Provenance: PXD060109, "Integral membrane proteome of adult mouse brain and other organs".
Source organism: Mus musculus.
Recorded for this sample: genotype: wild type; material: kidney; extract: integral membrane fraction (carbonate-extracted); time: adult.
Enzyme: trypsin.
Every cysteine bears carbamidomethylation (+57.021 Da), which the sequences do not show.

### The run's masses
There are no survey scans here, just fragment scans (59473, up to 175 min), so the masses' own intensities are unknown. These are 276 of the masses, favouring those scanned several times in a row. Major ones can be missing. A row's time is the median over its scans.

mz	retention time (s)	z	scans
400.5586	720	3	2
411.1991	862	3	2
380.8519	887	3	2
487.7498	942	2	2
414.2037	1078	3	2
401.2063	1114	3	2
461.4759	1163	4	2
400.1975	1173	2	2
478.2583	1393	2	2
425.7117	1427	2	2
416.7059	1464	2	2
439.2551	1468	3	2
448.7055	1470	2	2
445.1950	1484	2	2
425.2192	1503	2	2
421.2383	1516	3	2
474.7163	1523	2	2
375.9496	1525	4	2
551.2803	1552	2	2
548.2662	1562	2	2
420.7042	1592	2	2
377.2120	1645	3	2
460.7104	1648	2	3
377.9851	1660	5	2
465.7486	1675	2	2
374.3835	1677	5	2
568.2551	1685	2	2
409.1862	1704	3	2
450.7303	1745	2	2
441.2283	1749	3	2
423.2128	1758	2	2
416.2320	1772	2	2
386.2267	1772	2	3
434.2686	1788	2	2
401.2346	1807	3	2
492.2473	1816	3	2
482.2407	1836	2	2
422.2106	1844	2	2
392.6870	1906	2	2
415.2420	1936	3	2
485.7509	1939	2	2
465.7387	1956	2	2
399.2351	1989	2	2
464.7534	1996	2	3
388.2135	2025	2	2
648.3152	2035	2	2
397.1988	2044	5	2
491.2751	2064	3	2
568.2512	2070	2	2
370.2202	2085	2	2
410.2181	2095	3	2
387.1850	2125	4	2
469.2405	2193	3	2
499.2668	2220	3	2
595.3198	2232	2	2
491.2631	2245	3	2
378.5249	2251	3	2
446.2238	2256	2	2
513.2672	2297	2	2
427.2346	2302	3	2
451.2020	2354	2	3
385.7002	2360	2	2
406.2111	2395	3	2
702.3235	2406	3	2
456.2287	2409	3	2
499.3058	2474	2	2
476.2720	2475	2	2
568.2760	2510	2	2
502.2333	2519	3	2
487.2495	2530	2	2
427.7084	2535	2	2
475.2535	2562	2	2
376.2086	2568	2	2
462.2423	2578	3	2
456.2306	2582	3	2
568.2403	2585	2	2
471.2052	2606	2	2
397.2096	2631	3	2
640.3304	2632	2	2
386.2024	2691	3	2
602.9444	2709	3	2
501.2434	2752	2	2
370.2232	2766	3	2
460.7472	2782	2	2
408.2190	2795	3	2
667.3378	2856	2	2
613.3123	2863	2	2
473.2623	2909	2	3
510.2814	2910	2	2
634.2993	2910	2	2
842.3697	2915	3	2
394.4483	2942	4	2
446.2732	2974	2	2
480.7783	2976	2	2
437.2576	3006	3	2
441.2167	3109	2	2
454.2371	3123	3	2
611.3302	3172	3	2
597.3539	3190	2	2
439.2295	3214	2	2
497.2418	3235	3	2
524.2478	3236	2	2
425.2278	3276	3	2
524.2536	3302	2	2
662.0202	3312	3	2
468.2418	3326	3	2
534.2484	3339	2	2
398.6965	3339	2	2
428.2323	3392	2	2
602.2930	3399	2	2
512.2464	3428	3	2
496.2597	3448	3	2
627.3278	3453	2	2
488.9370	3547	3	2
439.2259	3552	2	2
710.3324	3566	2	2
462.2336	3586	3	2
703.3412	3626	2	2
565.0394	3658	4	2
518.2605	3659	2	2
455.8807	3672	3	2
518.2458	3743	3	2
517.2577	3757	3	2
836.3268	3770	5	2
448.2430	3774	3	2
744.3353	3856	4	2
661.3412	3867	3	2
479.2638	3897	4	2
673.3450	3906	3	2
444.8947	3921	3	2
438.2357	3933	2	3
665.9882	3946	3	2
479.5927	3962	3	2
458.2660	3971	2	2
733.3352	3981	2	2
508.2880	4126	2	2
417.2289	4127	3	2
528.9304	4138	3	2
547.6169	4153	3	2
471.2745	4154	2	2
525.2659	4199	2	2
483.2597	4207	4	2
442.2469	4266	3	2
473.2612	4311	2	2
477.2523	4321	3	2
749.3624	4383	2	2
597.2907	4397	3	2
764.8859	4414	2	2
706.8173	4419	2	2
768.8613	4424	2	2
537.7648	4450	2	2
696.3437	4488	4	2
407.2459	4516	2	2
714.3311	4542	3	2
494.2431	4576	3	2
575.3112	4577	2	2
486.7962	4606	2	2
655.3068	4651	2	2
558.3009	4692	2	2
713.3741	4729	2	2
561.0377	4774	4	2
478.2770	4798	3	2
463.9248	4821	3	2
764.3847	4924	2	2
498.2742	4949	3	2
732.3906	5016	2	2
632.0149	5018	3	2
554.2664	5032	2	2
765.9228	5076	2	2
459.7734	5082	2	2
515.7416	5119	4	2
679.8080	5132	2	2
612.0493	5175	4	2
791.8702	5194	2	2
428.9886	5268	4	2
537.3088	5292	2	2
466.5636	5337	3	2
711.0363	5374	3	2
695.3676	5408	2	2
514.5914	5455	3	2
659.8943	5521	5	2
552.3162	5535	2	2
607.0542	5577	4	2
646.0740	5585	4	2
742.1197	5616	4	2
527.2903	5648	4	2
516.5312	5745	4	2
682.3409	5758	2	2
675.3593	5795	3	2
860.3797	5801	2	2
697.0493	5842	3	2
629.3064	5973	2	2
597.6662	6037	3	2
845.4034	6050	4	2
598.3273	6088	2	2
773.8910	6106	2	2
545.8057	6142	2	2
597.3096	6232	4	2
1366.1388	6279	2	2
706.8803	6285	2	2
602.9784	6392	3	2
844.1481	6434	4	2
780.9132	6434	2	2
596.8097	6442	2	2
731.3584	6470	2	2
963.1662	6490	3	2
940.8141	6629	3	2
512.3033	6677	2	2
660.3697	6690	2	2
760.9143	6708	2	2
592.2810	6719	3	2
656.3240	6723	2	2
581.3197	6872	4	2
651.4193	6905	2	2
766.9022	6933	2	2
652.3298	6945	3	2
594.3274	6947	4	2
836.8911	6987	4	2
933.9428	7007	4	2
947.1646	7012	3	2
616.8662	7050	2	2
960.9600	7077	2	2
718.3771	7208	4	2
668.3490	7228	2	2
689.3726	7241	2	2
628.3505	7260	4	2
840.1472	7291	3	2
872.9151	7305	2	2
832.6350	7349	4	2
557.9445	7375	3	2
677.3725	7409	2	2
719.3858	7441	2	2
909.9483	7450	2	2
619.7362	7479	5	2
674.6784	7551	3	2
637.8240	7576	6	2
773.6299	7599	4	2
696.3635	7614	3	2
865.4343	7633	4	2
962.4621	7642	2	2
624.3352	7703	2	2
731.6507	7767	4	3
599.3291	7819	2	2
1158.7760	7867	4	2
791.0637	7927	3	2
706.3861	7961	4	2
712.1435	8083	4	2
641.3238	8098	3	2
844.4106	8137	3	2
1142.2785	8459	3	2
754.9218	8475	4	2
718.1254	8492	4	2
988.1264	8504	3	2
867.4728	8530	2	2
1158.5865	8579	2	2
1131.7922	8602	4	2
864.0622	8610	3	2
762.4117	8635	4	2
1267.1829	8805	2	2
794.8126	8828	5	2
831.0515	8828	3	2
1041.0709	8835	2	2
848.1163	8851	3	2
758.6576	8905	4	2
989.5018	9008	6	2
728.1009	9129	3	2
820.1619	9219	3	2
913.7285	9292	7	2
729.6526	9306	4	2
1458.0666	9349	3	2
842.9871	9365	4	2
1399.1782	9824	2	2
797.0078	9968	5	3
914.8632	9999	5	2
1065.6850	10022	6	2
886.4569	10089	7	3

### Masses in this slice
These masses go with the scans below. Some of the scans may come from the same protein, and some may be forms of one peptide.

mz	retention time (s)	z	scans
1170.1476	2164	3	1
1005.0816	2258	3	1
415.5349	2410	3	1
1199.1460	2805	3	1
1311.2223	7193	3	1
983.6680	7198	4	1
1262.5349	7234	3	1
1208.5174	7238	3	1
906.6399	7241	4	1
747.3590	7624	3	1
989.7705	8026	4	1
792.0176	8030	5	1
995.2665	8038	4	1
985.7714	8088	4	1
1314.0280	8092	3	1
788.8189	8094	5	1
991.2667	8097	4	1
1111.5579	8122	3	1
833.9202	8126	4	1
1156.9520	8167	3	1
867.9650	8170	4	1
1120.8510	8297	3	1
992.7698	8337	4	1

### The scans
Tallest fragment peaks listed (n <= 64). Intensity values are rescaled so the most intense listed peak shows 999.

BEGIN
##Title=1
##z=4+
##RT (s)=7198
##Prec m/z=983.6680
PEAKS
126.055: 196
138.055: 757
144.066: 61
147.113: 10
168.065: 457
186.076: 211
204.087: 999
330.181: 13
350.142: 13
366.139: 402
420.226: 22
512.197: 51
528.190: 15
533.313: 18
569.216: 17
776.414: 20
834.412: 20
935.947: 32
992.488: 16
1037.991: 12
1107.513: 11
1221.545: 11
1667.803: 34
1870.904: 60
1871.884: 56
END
Likeliest peptide: FSLVNDSEGWLCIK carrying about 2264 Da of N-glycan of unsettled composition (prob. 90%)
Labelled peaks:
mz,ion
204.087,ox HexNAc
138.055,ox HexNAc fragment
168.065,ox HexNAc-2H2O
366.139,ox HexHexNAc
186.076,ox HexNAc-H2O
144.066,ox HexNAc fragment
1870.904,Y1
512.197,ox HexHexNAcFuc
1667.803,Y0
935.947,Y1 2+
420.226,y3
834.412,Y0 2+
776.414,y6
533.313,y4
992.488,y8
528.190,ox Hex2HexNAc
330.181,b3-H2O
1221.545,y10
1107.513,y9
147.113,y1

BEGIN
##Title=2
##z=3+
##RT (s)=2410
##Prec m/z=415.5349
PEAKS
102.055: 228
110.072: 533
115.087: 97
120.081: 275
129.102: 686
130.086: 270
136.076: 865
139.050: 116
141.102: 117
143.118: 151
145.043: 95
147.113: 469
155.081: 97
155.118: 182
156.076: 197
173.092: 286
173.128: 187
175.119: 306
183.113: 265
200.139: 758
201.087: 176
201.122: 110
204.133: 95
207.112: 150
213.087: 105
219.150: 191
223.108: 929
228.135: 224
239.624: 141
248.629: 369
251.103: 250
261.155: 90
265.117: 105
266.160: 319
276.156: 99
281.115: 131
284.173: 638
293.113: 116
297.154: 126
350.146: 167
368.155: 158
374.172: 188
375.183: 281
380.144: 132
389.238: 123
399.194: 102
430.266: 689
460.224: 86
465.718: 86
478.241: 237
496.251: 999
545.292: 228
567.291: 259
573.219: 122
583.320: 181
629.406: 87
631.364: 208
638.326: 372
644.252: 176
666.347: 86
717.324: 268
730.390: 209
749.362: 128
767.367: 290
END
Likeliest peptide: NLSYEAAPDHK (prob. 99%)
Labelled peaks:
mz,ion
496.251,y4
223.108,int. SY-CO
136.076,imm. Y
200.139,a2
129.102,y1-H2O
284.173,y2
110.072,imm. H
147.113,y1
638.326,y6
248.629,y4 2+
266.160,y2-H2O
767.367,y7
173.092,int. EA-CO
375.183,y7-H2O 2+
130.086,y1-NH3
183.113,int. LS-H2O
567.291,y5
251.103,int. SY
478.241,y4-H2O
102.055,imm. E
228.135,b2
173.128,int. LS-CO
201.087,int. EA
350.146,int. PDH
239.624,y4-H2O 2+
380.144,int. SYE
749.362,y7-H2O
297.154,b3-H2O
293.113,int. YE
201.122,int. LS
213.087,int. PD
265.117,int. YE-CO
399.194,y3
465.718,y8 2+
460.224,b4-H2O

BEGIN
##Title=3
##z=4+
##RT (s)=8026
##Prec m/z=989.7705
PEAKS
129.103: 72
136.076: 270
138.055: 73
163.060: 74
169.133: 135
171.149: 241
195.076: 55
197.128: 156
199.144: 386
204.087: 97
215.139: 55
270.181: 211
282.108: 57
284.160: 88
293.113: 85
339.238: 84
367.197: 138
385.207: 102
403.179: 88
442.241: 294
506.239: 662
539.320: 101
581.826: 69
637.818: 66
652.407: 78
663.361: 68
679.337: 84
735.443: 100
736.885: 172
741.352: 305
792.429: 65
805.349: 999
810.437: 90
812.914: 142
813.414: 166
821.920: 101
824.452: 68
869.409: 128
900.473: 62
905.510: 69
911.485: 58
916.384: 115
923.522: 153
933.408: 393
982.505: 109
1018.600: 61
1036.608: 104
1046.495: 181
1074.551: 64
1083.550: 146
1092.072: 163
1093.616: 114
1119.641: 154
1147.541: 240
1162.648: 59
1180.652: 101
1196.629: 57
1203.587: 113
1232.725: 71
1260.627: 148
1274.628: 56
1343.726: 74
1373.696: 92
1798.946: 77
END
Likeliest peptide: VVAPLKLDQESYETSIPVSTPAGSLLLTIQPSDPM[Oxidation]SR (prob. 90%)
Labelled peaks:
mz,ion
805.349,y7
506.239,y4
933.408,y8
199.144,b2
741.352,y7-CH4SO
442.241,y4-CH4SO
136.076,imm. Y
171.149,a2
1147.541,y10
270.181,b3
1046.495,y9
736.885,b13 2+
1092.072,y21 2+
197.128,int. PV
1260.627,y11
1083.550,y21-NH3 2+
169.133,int. PV-CO
869.409,y8-CH4SO
916.384,y8-NH3
1093.616,b10
385.207,int. PVST
1180.652,b11
821.920,b15-H2O 2+
539.320,int. PAGSLL
1373.696,y12
284.160,int. PVS
403.179,y7 2+
293.113,int. YE
339.238,int. PLK
1798.946,y17
1343.726,b12
581.826,b11-H2O 2+
663.361,b12-H2O 2+
1162.648,b11-H2O
1196.629,y11-CH4SO
215.139,int. LT

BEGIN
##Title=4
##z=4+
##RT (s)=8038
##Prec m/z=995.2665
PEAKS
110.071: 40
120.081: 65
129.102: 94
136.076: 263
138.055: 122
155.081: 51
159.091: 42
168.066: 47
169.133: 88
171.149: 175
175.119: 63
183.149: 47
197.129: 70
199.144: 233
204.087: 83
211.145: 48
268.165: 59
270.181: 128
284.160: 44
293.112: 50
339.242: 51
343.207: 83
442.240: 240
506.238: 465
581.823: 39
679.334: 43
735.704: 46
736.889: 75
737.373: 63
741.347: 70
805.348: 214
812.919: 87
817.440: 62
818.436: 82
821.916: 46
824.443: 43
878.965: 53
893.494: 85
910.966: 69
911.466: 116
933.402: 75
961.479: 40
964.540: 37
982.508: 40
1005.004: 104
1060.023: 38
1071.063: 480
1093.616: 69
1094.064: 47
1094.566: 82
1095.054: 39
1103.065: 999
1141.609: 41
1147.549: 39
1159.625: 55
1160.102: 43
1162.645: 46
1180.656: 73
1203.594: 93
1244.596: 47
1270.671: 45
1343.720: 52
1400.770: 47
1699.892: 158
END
Likeliest peptide: not identified

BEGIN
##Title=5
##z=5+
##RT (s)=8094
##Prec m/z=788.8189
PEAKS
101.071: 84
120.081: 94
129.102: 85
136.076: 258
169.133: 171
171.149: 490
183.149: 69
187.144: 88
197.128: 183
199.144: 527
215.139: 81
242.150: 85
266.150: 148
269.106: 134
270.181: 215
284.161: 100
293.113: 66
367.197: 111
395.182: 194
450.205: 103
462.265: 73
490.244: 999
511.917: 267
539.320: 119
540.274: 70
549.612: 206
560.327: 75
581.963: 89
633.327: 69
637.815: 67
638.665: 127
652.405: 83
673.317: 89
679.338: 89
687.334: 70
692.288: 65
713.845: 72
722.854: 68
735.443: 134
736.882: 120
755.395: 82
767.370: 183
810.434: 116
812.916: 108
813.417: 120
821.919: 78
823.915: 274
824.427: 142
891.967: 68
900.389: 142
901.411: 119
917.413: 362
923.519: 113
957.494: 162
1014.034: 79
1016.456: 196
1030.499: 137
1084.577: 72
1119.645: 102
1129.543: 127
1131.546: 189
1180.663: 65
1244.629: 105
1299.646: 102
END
Against scan 3, the neutral mass is about 15.99 Da lighter. The peaks in common include that scan's b2, b3, b11 and b13 2+. Moved by the same mass, divided by the ion's charge: that scan's y4 to 490.244, y7 2+ to 395.182, y8 to 917.413, y9 to 1030.499, y10 to 1131.546.
Likeliest peptide: VVAPLKLDQESYETSIPVSTPAGSLLLTIQPSDPMSR (prob. 90%)
Labelled peaks:
mz,ion
490.244,y4
199.144,b2
171.149,a2
917.413,y8
136.076,imm. Y
270.181,b3
395.182,y7 2+
1131.546,y10
197.128,int. PV
169.133,int. PV-CO
266.150,int. PVS-H2O
900.389,y8-NH3
1030.499,y9
736.882,b13 2+
539.320,int. PAGSLL
1244.629,y11
450.205,y8-H2O 2+
284.161,int. PVS
187.144,int. LT-CO
242.150,int. IQ
101.071,imm. Q
215.139,int. LT
821.919,b15-H2O 2+
891.967,y17 2+
293.113,int. YE
1180.663,b11
Likely interfering peptide: MHAAYIRPGGVHQDLPLGLLDDIYEFSK, charge 4, m/z 789.65; its peaks: b2 269.106, y5 673.317, y8 1016.456, y9 1129.543, y11 1299.646

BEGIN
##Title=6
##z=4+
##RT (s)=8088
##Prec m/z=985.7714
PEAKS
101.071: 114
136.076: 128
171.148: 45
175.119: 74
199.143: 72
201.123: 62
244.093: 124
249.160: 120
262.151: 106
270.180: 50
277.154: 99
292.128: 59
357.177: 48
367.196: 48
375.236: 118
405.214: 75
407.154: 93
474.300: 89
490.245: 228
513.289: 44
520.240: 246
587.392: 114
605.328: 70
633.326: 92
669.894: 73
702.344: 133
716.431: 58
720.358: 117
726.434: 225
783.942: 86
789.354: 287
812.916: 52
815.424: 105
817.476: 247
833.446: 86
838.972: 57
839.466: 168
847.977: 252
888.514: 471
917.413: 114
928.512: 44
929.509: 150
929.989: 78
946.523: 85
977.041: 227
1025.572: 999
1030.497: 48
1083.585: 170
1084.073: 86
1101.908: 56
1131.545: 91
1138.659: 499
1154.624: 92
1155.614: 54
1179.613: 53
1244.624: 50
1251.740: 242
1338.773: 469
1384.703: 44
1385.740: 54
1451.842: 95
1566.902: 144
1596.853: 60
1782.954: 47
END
Same neutral mass as scan 5, at another charge and at about the same time. Shared peaks include scan 5's b2, b3, y4, y8, y9, y10 and y11.
Likeliest peptide: VVAPLKLDQESYETSIPVSTPAGSLLLTIQPSDPMSR (prob. 90%)
Labelled peaks:
mz,ion
789.354,y7
490.245,y4
136.076,imm. Y
917.413,y8
101.071,imm. Q
262.151,y2
1131.545,y10
1084.073,y21 2+
175.119,y1
199.143,b2
1596.853,y15-H2O
1244.624,y11
270.180,b3
1030.497,y9
1782.954,y17
171.148,a2
Likely interfering peptide: LYQDLSLLHATELVLSR, charge 2, m/z 986.05; its peaks: b2 277.154, y3 375.236, b3 405.214, y4 474.300, b4 520.240, b5 633.326, y6 716.431, b6 720.358, y7 817.476, y8 888.514, b8 946.523, y9 1025.572, b9 1083.585, y10 1138.659, b10 1154.624, y11 1251.740, y12 1338.773, b12 1384.703

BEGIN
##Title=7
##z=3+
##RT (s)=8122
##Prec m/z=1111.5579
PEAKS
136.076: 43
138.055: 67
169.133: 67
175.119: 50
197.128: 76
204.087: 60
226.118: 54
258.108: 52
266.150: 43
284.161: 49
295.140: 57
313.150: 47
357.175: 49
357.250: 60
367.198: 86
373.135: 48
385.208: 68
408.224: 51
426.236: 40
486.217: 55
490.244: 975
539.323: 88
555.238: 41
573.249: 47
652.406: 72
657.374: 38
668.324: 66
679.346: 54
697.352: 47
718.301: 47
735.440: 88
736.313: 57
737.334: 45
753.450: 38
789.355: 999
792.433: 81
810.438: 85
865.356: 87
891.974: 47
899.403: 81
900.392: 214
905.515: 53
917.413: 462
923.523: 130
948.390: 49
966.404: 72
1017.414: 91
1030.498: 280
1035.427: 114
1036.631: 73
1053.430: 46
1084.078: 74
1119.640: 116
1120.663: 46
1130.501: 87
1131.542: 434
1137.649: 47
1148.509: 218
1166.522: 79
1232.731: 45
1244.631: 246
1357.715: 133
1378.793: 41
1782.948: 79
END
Compared with scan 6, this peptide measures about 607.40 Da lighter. Shared peaks include scan 6's y4, y7, y8, y9, y10, y11, y17 and y21 2+.
Likeliest peptide: LDQESYETSIPVSTPAGSLLLTIQPSDPMSR (prob. 99%)
Labelled peaks:
mz,ion
789.355,y7
490.244,y4
917.413,y8
1131.542,y10
1030.498,y9
1244.631,y11
1148.509,b10-H2O
900.392,y8-NH3
1357.715,y12
1035.427,b9-H2O
865.356,b7
899.403,y8-H2O
1166.522,b10
1782.948,y17
197.128,int. PV
1084.078,y21 2+
966.404,b8
385.208,int. PVST
169.133,int. PV-CO
736.313,b6
295.140,int. QPS-H2O
486.217,b4
226.118,int. QP
258.108,int. QE
175.119,y1
948.390,b8-H2O
284.161,int. PVS
357.175,b3
373.135,int. DQE
718.301,b6-H2O
891.974,y17 2+
313.150,int. QPS
573.249,b5
1053.430,b9
266.150,int. PVS-H2O
136.076,imm. Y
555.238,b5-H2O
426.236,int. IQPS

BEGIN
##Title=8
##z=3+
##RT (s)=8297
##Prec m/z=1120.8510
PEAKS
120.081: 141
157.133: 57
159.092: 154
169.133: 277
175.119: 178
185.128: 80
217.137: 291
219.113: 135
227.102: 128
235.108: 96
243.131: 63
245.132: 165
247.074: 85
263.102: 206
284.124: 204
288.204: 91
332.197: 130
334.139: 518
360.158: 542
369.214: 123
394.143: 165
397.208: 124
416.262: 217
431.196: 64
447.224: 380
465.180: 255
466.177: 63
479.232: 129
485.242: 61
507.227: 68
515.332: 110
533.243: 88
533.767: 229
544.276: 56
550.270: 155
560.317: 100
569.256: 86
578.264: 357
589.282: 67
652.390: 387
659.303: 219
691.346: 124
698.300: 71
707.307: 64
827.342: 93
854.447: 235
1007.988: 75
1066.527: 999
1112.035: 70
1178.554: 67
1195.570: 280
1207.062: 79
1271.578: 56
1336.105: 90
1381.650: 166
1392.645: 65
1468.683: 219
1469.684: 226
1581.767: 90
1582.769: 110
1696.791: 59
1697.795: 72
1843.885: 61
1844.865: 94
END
Likeliest peptide: LMDFAIEEGDPEGIFDLSWEPDSDHVQLR (prob. 99%)
Labelled peaks:
mz,ion
1066.527,y9
360.158,b3
334.139,int. DFA
652.390,y5
447.224,int. DFAI
578.264,b5
217.137,a2
1195.570,y10
465.180,int. MDFA
854.447,y7
533.767,y9 2+
1469.684,y12 iso1
1468.683,y12
659.303,int. PEGIFD
416.262,y3
263.102,int. DF
284.124,int. PEG
175.119,y1
1381.650,y11
394.143,int. MDF
245.132,b2
550.270,a5
159.092,imm. W
120.081,imm. F
219.113,int. FA
332.197,int. FAI
479.232,a4
227.102,int. PE
691.346,b6
397.208,int. PEGI
515.332,y4
1582.769,y13 iso1
235.108,int. DF-CO
288.204,y2
1581.767,y13
247.074,int. MD
185.128,int. AI
1697.795,y14 iso1
507.227,b4
1178.554,y10-NH3
589.282,y10-H2O 2+
485.242,y8 2+
1696.791,y14
157.133,int. AI-CO
544.276,int. PEGIF

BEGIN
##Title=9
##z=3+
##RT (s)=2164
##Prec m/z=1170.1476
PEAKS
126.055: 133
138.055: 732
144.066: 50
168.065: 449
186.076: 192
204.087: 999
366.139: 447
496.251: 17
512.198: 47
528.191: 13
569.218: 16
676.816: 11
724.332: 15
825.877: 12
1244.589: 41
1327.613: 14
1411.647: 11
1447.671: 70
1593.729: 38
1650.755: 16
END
Likeliest peptide: none found

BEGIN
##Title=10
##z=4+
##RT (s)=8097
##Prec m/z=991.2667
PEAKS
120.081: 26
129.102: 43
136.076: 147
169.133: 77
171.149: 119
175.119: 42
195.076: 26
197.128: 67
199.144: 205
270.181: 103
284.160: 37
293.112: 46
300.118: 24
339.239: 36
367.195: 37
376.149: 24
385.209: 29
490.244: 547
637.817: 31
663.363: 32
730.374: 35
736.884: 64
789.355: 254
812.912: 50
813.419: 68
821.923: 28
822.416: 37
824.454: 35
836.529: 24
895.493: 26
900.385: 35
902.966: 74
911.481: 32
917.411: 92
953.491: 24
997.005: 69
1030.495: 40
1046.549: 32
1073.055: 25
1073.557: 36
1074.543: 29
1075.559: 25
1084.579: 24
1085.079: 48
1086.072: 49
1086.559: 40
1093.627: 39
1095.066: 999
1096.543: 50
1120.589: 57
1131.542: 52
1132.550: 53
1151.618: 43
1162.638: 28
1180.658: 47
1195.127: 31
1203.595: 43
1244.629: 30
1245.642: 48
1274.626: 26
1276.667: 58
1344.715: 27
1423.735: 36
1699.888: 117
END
Likeliest peptide: no confident match

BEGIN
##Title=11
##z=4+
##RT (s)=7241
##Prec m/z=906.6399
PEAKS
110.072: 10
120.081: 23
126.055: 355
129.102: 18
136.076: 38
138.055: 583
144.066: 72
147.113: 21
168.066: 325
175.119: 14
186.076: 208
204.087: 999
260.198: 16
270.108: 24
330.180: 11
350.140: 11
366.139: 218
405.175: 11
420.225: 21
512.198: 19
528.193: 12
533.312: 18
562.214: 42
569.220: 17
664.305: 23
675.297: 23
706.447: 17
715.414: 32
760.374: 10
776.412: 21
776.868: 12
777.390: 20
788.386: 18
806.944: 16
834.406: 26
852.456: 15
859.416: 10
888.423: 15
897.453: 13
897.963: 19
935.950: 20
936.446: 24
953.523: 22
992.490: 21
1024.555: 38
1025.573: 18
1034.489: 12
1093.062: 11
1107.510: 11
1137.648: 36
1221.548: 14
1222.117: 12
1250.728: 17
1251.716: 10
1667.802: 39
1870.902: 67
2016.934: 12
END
Likeliest peptide: FSLVNDSEGWLCIK plus an N-glycan near 1956 Da; its composition is open (prob. 90%)
Labelled peaks:
mz,ion
204.087,ox HexNAc
138.055,ox HexNAc fragment
168.066,ox HexNAc-2H2O
366.139,ox HexHexNAc
186.076,ox HexNAc-H2O
144.066,ox HexNAc fragment
1870.902,Y1
1667.802,Y0
834.406,Y0 2+
936.446,Y1 2+ iso1
120.081,imm. F
147.113,y1
420.225,y3
776.412,y6
992.490,y8
935.950,Y1 2+
512.198,ox HexHexNAcFuc
533.312,y4
129.102,y1-H2O
260.198,y2
888.423,y7-NH3
1221.548,y10
2016.934,Y1+Fuc
528.193,ox Hex2HexNAc
1107.510,y9
330.180,b3-H2O

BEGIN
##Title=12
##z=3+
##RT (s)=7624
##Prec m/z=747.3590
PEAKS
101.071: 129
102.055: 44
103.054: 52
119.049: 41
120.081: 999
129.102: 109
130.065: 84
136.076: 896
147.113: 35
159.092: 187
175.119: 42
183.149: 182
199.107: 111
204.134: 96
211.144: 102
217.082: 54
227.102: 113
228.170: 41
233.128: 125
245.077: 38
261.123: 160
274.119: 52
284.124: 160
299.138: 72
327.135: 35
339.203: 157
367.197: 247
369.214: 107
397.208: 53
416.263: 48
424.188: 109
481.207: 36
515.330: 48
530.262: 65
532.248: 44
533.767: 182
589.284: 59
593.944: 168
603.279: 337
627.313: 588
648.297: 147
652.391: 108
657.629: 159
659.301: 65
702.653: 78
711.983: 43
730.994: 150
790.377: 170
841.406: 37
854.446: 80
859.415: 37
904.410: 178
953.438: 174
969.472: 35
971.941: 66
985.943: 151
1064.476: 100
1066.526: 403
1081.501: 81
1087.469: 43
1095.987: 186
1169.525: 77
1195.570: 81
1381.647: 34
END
Against scan 8, this peptide measures about 1120.48 Da lighter. Shared peaks include scan 8's y3, y4, y5, y7, y9, y9 2+, y10 and y11.
Likeliest peptide: PEGIFDLSWEPDSDHVQLR (prob. 99%)
Labelled peaks:
mz,ion
120.081,imm. F
1066.526,y9
159.092,imm. W
533.767,y9 2+
284.124,b3
101.071,imm. Q
227.102,b2
199.107,a2
652.391,y5
369.214,a4
1195.570,y10
854.446,y7
659.301,b6
589.284,y10-H2O 2+
397.208,b4
515.330,y4
416.263,y3
102.055,imm. E
175.119,y1
841.406,b8-H2O
859.415,b8
969.472,y8
1381.647,y11

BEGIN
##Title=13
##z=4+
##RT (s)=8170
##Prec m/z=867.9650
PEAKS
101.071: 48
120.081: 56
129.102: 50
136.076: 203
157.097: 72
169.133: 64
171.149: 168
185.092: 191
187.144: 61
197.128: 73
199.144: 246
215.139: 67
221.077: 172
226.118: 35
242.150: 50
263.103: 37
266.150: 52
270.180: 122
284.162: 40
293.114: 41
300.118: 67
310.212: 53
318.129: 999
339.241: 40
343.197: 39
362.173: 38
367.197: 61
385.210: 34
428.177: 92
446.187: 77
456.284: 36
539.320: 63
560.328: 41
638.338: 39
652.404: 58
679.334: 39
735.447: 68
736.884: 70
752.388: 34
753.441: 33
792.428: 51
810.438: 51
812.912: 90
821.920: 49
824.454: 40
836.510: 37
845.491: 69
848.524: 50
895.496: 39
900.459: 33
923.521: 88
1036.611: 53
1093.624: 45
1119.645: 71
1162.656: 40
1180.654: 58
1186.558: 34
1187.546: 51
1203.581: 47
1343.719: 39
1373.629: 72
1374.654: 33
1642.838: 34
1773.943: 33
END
Against scan 6, the neutral mass is about 471.23 Da lighter. Shared peaks include that scan's b2 and b3. Shifted by that mass: that scan's y7 to 318.129 (y3 here), y8 to 446.187 (y4 here).
Likeliest peptide: VVAPLKLDQESYETSIPVSTPAGSLLLTIQPSD (prob. 90%)
Labelled peaks:
mz,ion
318.129,y3
199.144,b2
136.076,imm. Y
185.092,int. PS
221.077,y2
171.149,a2
270.180,b3
428.177,y4-H2O
446.187,y4
197.128,int. PV
157.097,int. PS-CO
736.884,b13 2+
215.139,int. LT
300.118,y3-H2O
169.133,int. PV-CO
539.320,int. PAGSLL
187.144,int. LT-CO
1180.654,b11
310.212,int. IPV
266.150,int. PVS-H2O
242.150,int. IQ
821.920,b15-H2O 2+
101.071,imm. Q
1093.624,b10
293.114,int. YE
284.162,int. PVS
1162.656,b11-H2O
339.241,int. PLK
1343.719,b12
343.197,int. TIQ
456.284,int. LTIQ
226.118,int. QP
385.210,int. PVST
1642.838,b15-H2O

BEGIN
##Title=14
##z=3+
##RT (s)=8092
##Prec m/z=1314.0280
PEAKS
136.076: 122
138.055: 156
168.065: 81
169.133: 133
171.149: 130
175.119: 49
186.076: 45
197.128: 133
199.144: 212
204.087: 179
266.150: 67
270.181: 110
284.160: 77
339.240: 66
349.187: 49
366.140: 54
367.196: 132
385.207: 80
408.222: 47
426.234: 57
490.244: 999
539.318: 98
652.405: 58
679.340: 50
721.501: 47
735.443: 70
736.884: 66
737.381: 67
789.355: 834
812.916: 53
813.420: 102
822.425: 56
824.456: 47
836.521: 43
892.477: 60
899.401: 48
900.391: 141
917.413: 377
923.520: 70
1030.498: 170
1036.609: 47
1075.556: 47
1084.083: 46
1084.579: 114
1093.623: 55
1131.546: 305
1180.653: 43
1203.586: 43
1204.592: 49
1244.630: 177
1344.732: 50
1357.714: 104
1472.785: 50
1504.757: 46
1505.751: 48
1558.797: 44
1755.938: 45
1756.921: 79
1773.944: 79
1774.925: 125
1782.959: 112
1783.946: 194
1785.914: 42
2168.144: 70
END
Same neutral mass as scan 5, in a different charge state and at about the same time. The peaks in common include scan 5's b3, b11, b13 2+, y4, y8, y9, y10 and y11.
Likeliest peptide: VVAPLKLDQESYETSIPVSTPAGSLLLTIQPSDPMSR (prob. 90%)
Labelled peaks:
mz,ion
490.244,y4
789.355,y7
917.413,y8
1131.546,y10
199.144,b2
1244.630,y11
1030.498,y9
900.391,y8-NH3
197.128,int. PV
169.133,int. PV-CO
171.149,a2
136.076,imm. Y
1084.579,y21 2+ iso1
270.181,b3
1357.714,y12
539.318,int. PAGSLL
385.207,int. PVST
284.160,int. PVS
737.381,b13 2+ iso1
266.150,int. PVS-H2O
736.884,b13 2+
339.240,int. PLK
426.234,int. IQPS
1093.623,b10
175.119,y1
899.401,y8-H2O
721.501,b7
1075.556,y21-NH3 2+
1084.083,y21 2+
1180.653,b11
836.521,b8

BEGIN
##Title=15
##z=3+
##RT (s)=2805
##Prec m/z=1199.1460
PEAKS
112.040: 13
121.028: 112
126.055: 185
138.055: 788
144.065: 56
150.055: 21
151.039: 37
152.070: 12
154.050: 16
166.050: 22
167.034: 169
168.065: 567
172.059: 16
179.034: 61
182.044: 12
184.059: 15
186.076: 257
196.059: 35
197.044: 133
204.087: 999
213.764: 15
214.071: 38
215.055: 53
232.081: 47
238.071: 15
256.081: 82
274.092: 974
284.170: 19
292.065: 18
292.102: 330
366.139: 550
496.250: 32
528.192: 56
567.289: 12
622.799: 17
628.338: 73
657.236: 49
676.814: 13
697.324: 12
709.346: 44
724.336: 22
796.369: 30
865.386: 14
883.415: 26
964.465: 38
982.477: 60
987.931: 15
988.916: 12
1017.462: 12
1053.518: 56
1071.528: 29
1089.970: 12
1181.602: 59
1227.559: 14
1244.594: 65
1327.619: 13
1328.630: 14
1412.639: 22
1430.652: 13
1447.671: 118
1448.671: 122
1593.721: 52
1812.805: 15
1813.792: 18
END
Likeliest peptide: N[Glycan:HexNAc4Hex5Fuc1NeuAc2]LSYEAAPDHK (prob. 90%)
Labelled peaks:
mz,ion
204.087,ox HexNAc
274.092,ox NeuAc-H2O
138.055,ox HexNAc fragment
168.065,ox HexNAc-2H2O
366.139,ox HexHexNAc
292.102,ox NeuAc
186.076,ox HexNAc-H2O
1448.671,Y1 iso1
1447.671,Y1
1244.594,Y0
528.192,ox Hex2HexNAc
144.065,ox HexNAc fragment
1593.721,Y1+Fuc
657.236,ox HexHexNAcNeuAc
496.250,y4
724.336,Y1 2+
284.170,y2
622.799,Y0 2+
987.931,Y4 2+
1812.805,Y3
567.289,y5
1017.462,y9

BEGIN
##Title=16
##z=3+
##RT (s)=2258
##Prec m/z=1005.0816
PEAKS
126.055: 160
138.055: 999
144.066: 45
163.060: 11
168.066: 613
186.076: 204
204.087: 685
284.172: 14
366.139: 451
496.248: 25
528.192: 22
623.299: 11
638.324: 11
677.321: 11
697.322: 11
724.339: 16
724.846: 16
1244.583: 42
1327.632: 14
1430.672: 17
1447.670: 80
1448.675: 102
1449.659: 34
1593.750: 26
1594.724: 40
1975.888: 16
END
Likeliest peptide: N[Glycan:HexNAc4Hex5Fuc1]LSYEAAPDHK (prob. 90%)
Labelled peaks:
mz,ion
138.055,ox HexNAc fragment
204.087,ox HexNAc
168.066,ox HexNAc-2H2O
366.139,ox HexHexNAc
186.076,ox HexNAc-H2O
1448.675,Y1 iso1
1447.670,Y1
144.066,ox HexNAc fragment
1244.583,Y0
1593.750,Y1+Fuc
496.248,y4
528.192,ox Hex2HexNAc
724.339,Y1 2+
724.846,Y1 2+ iso1
284.172,y2
638.324,y6

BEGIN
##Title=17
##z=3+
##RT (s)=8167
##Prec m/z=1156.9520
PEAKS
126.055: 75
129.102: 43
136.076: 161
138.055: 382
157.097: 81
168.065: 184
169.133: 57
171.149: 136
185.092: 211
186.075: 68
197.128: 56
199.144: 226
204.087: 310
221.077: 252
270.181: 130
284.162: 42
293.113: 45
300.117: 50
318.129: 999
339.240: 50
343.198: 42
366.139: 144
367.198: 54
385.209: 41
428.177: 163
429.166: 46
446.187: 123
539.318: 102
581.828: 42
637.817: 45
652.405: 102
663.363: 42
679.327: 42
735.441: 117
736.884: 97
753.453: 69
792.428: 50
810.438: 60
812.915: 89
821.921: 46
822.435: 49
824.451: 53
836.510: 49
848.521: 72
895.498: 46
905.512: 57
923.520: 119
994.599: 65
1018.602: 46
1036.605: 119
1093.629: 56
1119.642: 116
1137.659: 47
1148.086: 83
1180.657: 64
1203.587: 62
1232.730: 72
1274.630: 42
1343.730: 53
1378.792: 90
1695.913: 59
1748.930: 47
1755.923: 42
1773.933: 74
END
The same neutral mass as scan 13, in a different charge state and at about the same time. Recurring here: scan 13's b3, b10, b11, b12, b13 2+, y2, y3 and y4.
Likeliest peptide: VVAPLKLDQESYETSIPVSTPAGSLLLTIQPSD (prob. 90%)
Labelled peaks:
mz,ion
318.129,y3
221.077,y2
199.144,b2
185.092,int. PS
428.177,y4-H2O
136.076,imm. Y
171.149,a2
270.181,b3
446.187,y4
539.318,int. PAGSLL
736.884,b13 2+
157.097,int. PS-CO
1773.933,b16
1180.657,b11
1695.913,y17
169.133,int. PV-CO
197.128,int. PV
1093.629,b10
1343.730,b12
339.240,int. PLK
300.117,y3-H2O
429.166,y4-NH3
821.921,b15-H2O 2+
293.113,int. YE
284.162,int. PVS
663.363,b12-H2O 2+
343.198,int. TIQ
1755.923,b16-H2O
581.828,b11-H2O 2+
385.209,int. PVST

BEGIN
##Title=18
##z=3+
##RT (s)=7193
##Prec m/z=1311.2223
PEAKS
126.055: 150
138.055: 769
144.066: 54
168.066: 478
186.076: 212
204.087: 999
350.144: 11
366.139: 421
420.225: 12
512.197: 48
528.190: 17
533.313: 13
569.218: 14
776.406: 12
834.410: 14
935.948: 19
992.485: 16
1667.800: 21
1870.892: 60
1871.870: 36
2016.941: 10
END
Likeliest peptide: FSLVNDSEGWLCIK plus an N-glycan near 2264 Da; its composition is open (prob. 90%)
Labelled peaks:
mz,ion
204.087,ox HexNAc
138.055,ox HexNAc fragment
168.066,ox HexNAc-2H2O
366.139,ox HexHexNAc
186.076,ox HexNAc-H2O
1870.892,Y1
144.066,ox HexNAc fragment
512.197,ox HexHexNAcFuc
1667.800,Y0
935.948,Y1 2+
528.190,ox Hex2HexNAc
992.485,y8
834.410,Y0 2+
533.313,y4
776.406,y6
420.225,y3
2016.941,Y1+Fuc

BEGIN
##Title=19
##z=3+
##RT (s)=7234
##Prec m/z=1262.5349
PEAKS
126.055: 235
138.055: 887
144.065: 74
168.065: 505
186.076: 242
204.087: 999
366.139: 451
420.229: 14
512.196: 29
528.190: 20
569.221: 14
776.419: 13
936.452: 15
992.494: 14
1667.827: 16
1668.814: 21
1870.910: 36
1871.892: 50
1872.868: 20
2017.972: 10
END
Likeliest peptide: FSLVNDSEGWLCIK, glycosylated (about 2118 Da of glycan, composition uncertain) (prob. 90%)
Labelled peaks:
mz,ion
204.087,ox HexNAc
138.055,ox HexNAc fragment
168.065,ox HexNAc-2H2O
366.139,ox HexHexNAc
186.076,ox HexNAc-H2O
144.065,ox HexNAc fragment
1870.910,Y1
512.196,ox HexHexNAcFuc
528.190,ox Hex2HexNAc
1667.827,Y0
992.494,y8
420.229,y3
776.419,y6

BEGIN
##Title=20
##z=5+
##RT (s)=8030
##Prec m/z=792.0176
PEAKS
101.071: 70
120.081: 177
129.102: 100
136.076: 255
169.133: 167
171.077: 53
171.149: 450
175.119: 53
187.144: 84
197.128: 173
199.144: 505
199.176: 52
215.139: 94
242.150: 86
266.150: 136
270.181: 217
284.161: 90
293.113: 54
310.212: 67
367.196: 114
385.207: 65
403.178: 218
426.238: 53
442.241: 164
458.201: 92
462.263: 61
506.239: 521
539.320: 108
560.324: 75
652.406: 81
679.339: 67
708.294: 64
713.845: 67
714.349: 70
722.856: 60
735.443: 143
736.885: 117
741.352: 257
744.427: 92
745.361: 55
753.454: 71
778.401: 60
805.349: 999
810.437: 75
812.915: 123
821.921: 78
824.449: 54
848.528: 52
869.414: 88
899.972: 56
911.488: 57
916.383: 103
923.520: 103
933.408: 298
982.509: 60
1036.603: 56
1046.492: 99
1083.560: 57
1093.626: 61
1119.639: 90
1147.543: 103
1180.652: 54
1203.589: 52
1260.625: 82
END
The same neutral mass as scan 3, in a different charge state and at about the same time. The peaks in common include scan 3's b13 2+, y4, y7, y7 2+, y8, y9, y10 and y11.
Likeliest peptide: VVAPLKLDQESYETSIPVSTPAGSLLLTIQPSDPM[Oxidation]SR (prob. 90%)
Labelled peaks:
mz,ion
805.349,y7
506.239,y4
199.144,b2
171.149,a2
933.408,y8
741.352,y7-CH4SO
136.076,imm. Y
403.178,y7 2+
270.181,b3
197.128,int. PV
169.133,int. PV-CO
442.241,y4-CH4SO
266.150,int. PVS-H2O
736.885,b13 2+
539.320,int. PAGSLL
916.383,y8-NH3
1147.543,y10
1046.492,y9
215.139,int. LT
458.201,y8-H2O 2+
284.161,int. PVS
869.414,y8-CH4SO
242.150,int. IQ
187.144,int. LT-CO
1260.625,y11
821.921,b15-H2O 2+
101.071,imm. Q
310.212,int. IPV
385.207,int. PVST
708.294,y6
1093.626,b10
778.401,b14-H2O 2+
1083.560,y21-NH3 2+
899.972,y17 2+
1180.652,b11
293.113,int. YE
426.238,int. IQPS
175.119,y1

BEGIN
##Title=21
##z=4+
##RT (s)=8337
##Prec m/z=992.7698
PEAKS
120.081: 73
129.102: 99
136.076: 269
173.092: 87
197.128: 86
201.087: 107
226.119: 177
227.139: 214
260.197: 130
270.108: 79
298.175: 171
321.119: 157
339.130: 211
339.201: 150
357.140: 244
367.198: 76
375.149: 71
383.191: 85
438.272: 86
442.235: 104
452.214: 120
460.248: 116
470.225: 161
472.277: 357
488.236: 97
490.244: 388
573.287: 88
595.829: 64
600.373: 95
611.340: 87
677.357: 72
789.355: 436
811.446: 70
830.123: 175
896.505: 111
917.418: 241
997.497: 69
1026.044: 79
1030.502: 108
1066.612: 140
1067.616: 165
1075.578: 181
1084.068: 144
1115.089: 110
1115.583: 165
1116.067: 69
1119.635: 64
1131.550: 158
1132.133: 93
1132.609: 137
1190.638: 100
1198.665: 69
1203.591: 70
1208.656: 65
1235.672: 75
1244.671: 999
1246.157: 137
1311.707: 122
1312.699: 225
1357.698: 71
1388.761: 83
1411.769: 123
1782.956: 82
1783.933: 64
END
Likeliest peptide: [Formyl]-VVAPLKLDQESYETSIPVSTPAGSLLLTIQPSDPMSR (prob. 40%)
Labelled peaks:
mz,ion
789.355,y7
490.244,y4
136.076,imm. Y
917.418,y8
227.139,b2
1075.578,y21-NH3 2+
226.119,int. PAG
298.175,b3
1131.550,y10
339.201,int. IQP
1084.068,y21 2+
1030.502,y9
1190.638,b11-H2O
1782.956,y17
677.357,b12-H2O 2+
1357.698,y12
1208.656,b11
595.829,b11-H2O 2+
1783.933,b16-H2O

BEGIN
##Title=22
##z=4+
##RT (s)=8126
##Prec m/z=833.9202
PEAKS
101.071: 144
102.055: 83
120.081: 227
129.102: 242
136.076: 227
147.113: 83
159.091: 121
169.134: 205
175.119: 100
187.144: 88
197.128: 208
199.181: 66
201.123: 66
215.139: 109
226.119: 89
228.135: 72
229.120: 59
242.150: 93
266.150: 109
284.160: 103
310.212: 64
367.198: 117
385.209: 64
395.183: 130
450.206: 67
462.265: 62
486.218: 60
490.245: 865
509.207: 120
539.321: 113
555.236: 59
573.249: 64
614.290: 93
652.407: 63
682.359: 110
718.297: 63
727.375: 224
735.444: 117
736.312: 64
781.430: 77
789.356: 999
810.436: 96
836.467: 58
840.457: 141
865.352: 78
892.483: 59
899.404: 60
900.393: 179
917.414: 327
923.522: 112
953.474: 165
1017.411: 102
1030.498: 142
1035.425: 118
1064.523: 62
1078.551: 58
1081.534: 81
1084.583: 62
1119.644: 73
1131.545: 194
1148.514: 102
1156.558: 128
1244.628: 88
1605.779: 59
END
The same neutral mass as scan 7, in a different charge state and at about the same time. Shared peaks include scan 7's b7, y1, y4, y7, y8, y9, y10 and y11.
Likeliest peptide: LDQESYETSIPVSTPAGSLLLTIQPSDPMSR (prob. 90%)
Labelled peaks:
mz,ion
789.356,y7
490.245,y4
917.414,y8
136.076,imm. Y
197.128,int. PV
169.134,int. PV-CO
1131.545,y10
900.393,y8-NH3
101.071,imm. Q
1030.498,y9
395.183,y7 2+
1035.425,b9-H2O
539.321,int. PAGSLL
215.139,int. LT
266.150,int. PVS-H2O
284.160,int. PVS
1148.514,b10-H2O
175.119,y1
242.150,int. IQ
226.119,int. QP
1244.628,y11
187.144,int. LT-CO
102.055,imm. E
865.352,b7
450.206,y8-H2O 2+
201.123,a2
385.209,int. PVST
736.312,b6
310.212,int. IPV
573.249,b5
718.297,b6-H2O
486.218,b4
899.404,y8-H2O
229.120,b2
555.236,b5-H2O

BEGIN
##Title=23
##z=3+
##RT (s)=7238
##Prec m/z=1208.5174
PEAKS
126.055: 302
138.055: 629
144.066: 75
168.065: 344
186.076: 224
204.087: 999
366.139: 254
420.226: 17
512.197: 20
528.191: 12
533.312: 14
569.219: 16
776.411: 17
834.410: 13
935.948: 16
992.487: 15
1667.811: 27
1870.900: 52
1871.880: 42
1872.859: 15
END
Likeliest peptide: FSLVNDSEGWLCIK carrying about 1956 Da of N-glycan of unsettled composition (prob. 90%)
Labelled peaks:
mz,ion
204.087,ox HexNAc
138.055,ox HexNAc fragment
168.065,ox HexNAc-2H2O
366.139,ox HexHexNAc
186.076,ox HexNAc-H2O
144.066,ox HexNAc fragment
1870.900,Y1
1667.811,Y0
512.197,ox HexHexNAcFuc
776.411,y6
420.226,y3
935.948,Y1 2+
992.487,y8
533.312,y4
834.410,Y0 2+
528.191,ox Hex2HexNAc

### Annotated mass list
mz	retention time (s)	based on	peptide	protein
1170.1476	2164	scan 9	unknown	-
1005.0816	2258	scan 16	N[Glycan:HexNAc4Hex5Fuc1]LSYEAAPDHK	Cdh16
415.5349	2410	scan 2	NLSYEAAPDHK	Cdh16
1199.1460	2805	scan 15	N[Glycan:HexNAc4Hex5Fuc1NeuAc2]LSYEAAPDHK	Cdh16
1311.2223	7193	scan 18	FSLVNDSEGWLCIK plus an N-glycan near 2264 Da; its composition is open	Cdh16
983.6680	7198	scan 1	FSLVNDSEGWLCIK plus an N-glycan near 2264 Da; its composition is open	Cdh16
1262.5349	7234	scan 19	FSLVNDSEGWLCIK with an N-glycan of about 2118 Da, composition not settled	Cdh16
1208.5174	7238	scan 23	FSLVNDSEGWLCIK with an N-glycan of about 1956 Da, composition not settled	Cdh16
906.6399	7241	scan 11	FSLVNDSEGWLCIK carrying about 1956 Da of N-glycan of unsettled composition	Cdh16
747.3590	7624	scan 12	PEGIFDLSWEPDSDHVQLR	Cdh16
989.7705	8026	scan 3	VVAPLKLDQESYETSIPVSTPAGSLLLTIQPSDPM[Oxidation]SR	Cdh16
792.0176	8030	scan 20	VVAPLKLDQESYETSIPVSTPAGSLLLTIQPSDPM[Oxidation]SR	Cdh16
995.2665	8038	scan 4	unknown	-
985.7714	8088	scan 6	VVAPLKLDQESYETSIPVSTPAGSLLLTIQPSDPMSR	Cdh16
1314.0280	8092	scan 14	VVAPLKLDQESYETSIPVSTPAGSLLLTIQPSDPMSR	Cdh16
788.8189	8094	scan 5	VVAPLKLDQESYETSIPVSTPAGSLLLTIQPSDPMSR	Cdh16
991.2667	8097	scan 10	unknown	-
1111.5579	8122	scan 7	LDQESYETSIPVSTPAGSLLLTIQPSDPMSR	Cdh16
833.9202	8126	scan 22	LDQESYETSIPVSTPAGSLLLTIQPSDPMSR	Cdh16
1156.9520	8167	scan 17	VVAPLKLDQESYETSIPVSTPAGSLLLTIQPSD	Cdh16
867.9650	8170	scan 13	VVAPLKLDQESYETSIPVSTPAGSLLLTIQPSD	Cdh16
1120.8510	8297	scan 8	LMDFAIEEGDPEGIFDLSWEPDSDHVQLR	Cdh16
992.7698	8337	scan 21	[Formyl]-VVAPLKLDQESYETSIPVSTPAGSLLLTIQPSDPMSR (only a guess)	Cdh16, if the peptide is right

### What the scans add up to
- Scans 1, 2, 3, 5, 6, 7, 8, 11, 12, 13, 14, 15, 16, 17, 18, 19, 20, 22 and 23: 7 peptides of Cadherin-16 (Cdh16, O88338). These scans cover residues 487-515, 519-529, 560-596 and 600-613 of its 830 residues. Scan 21 may belong here too.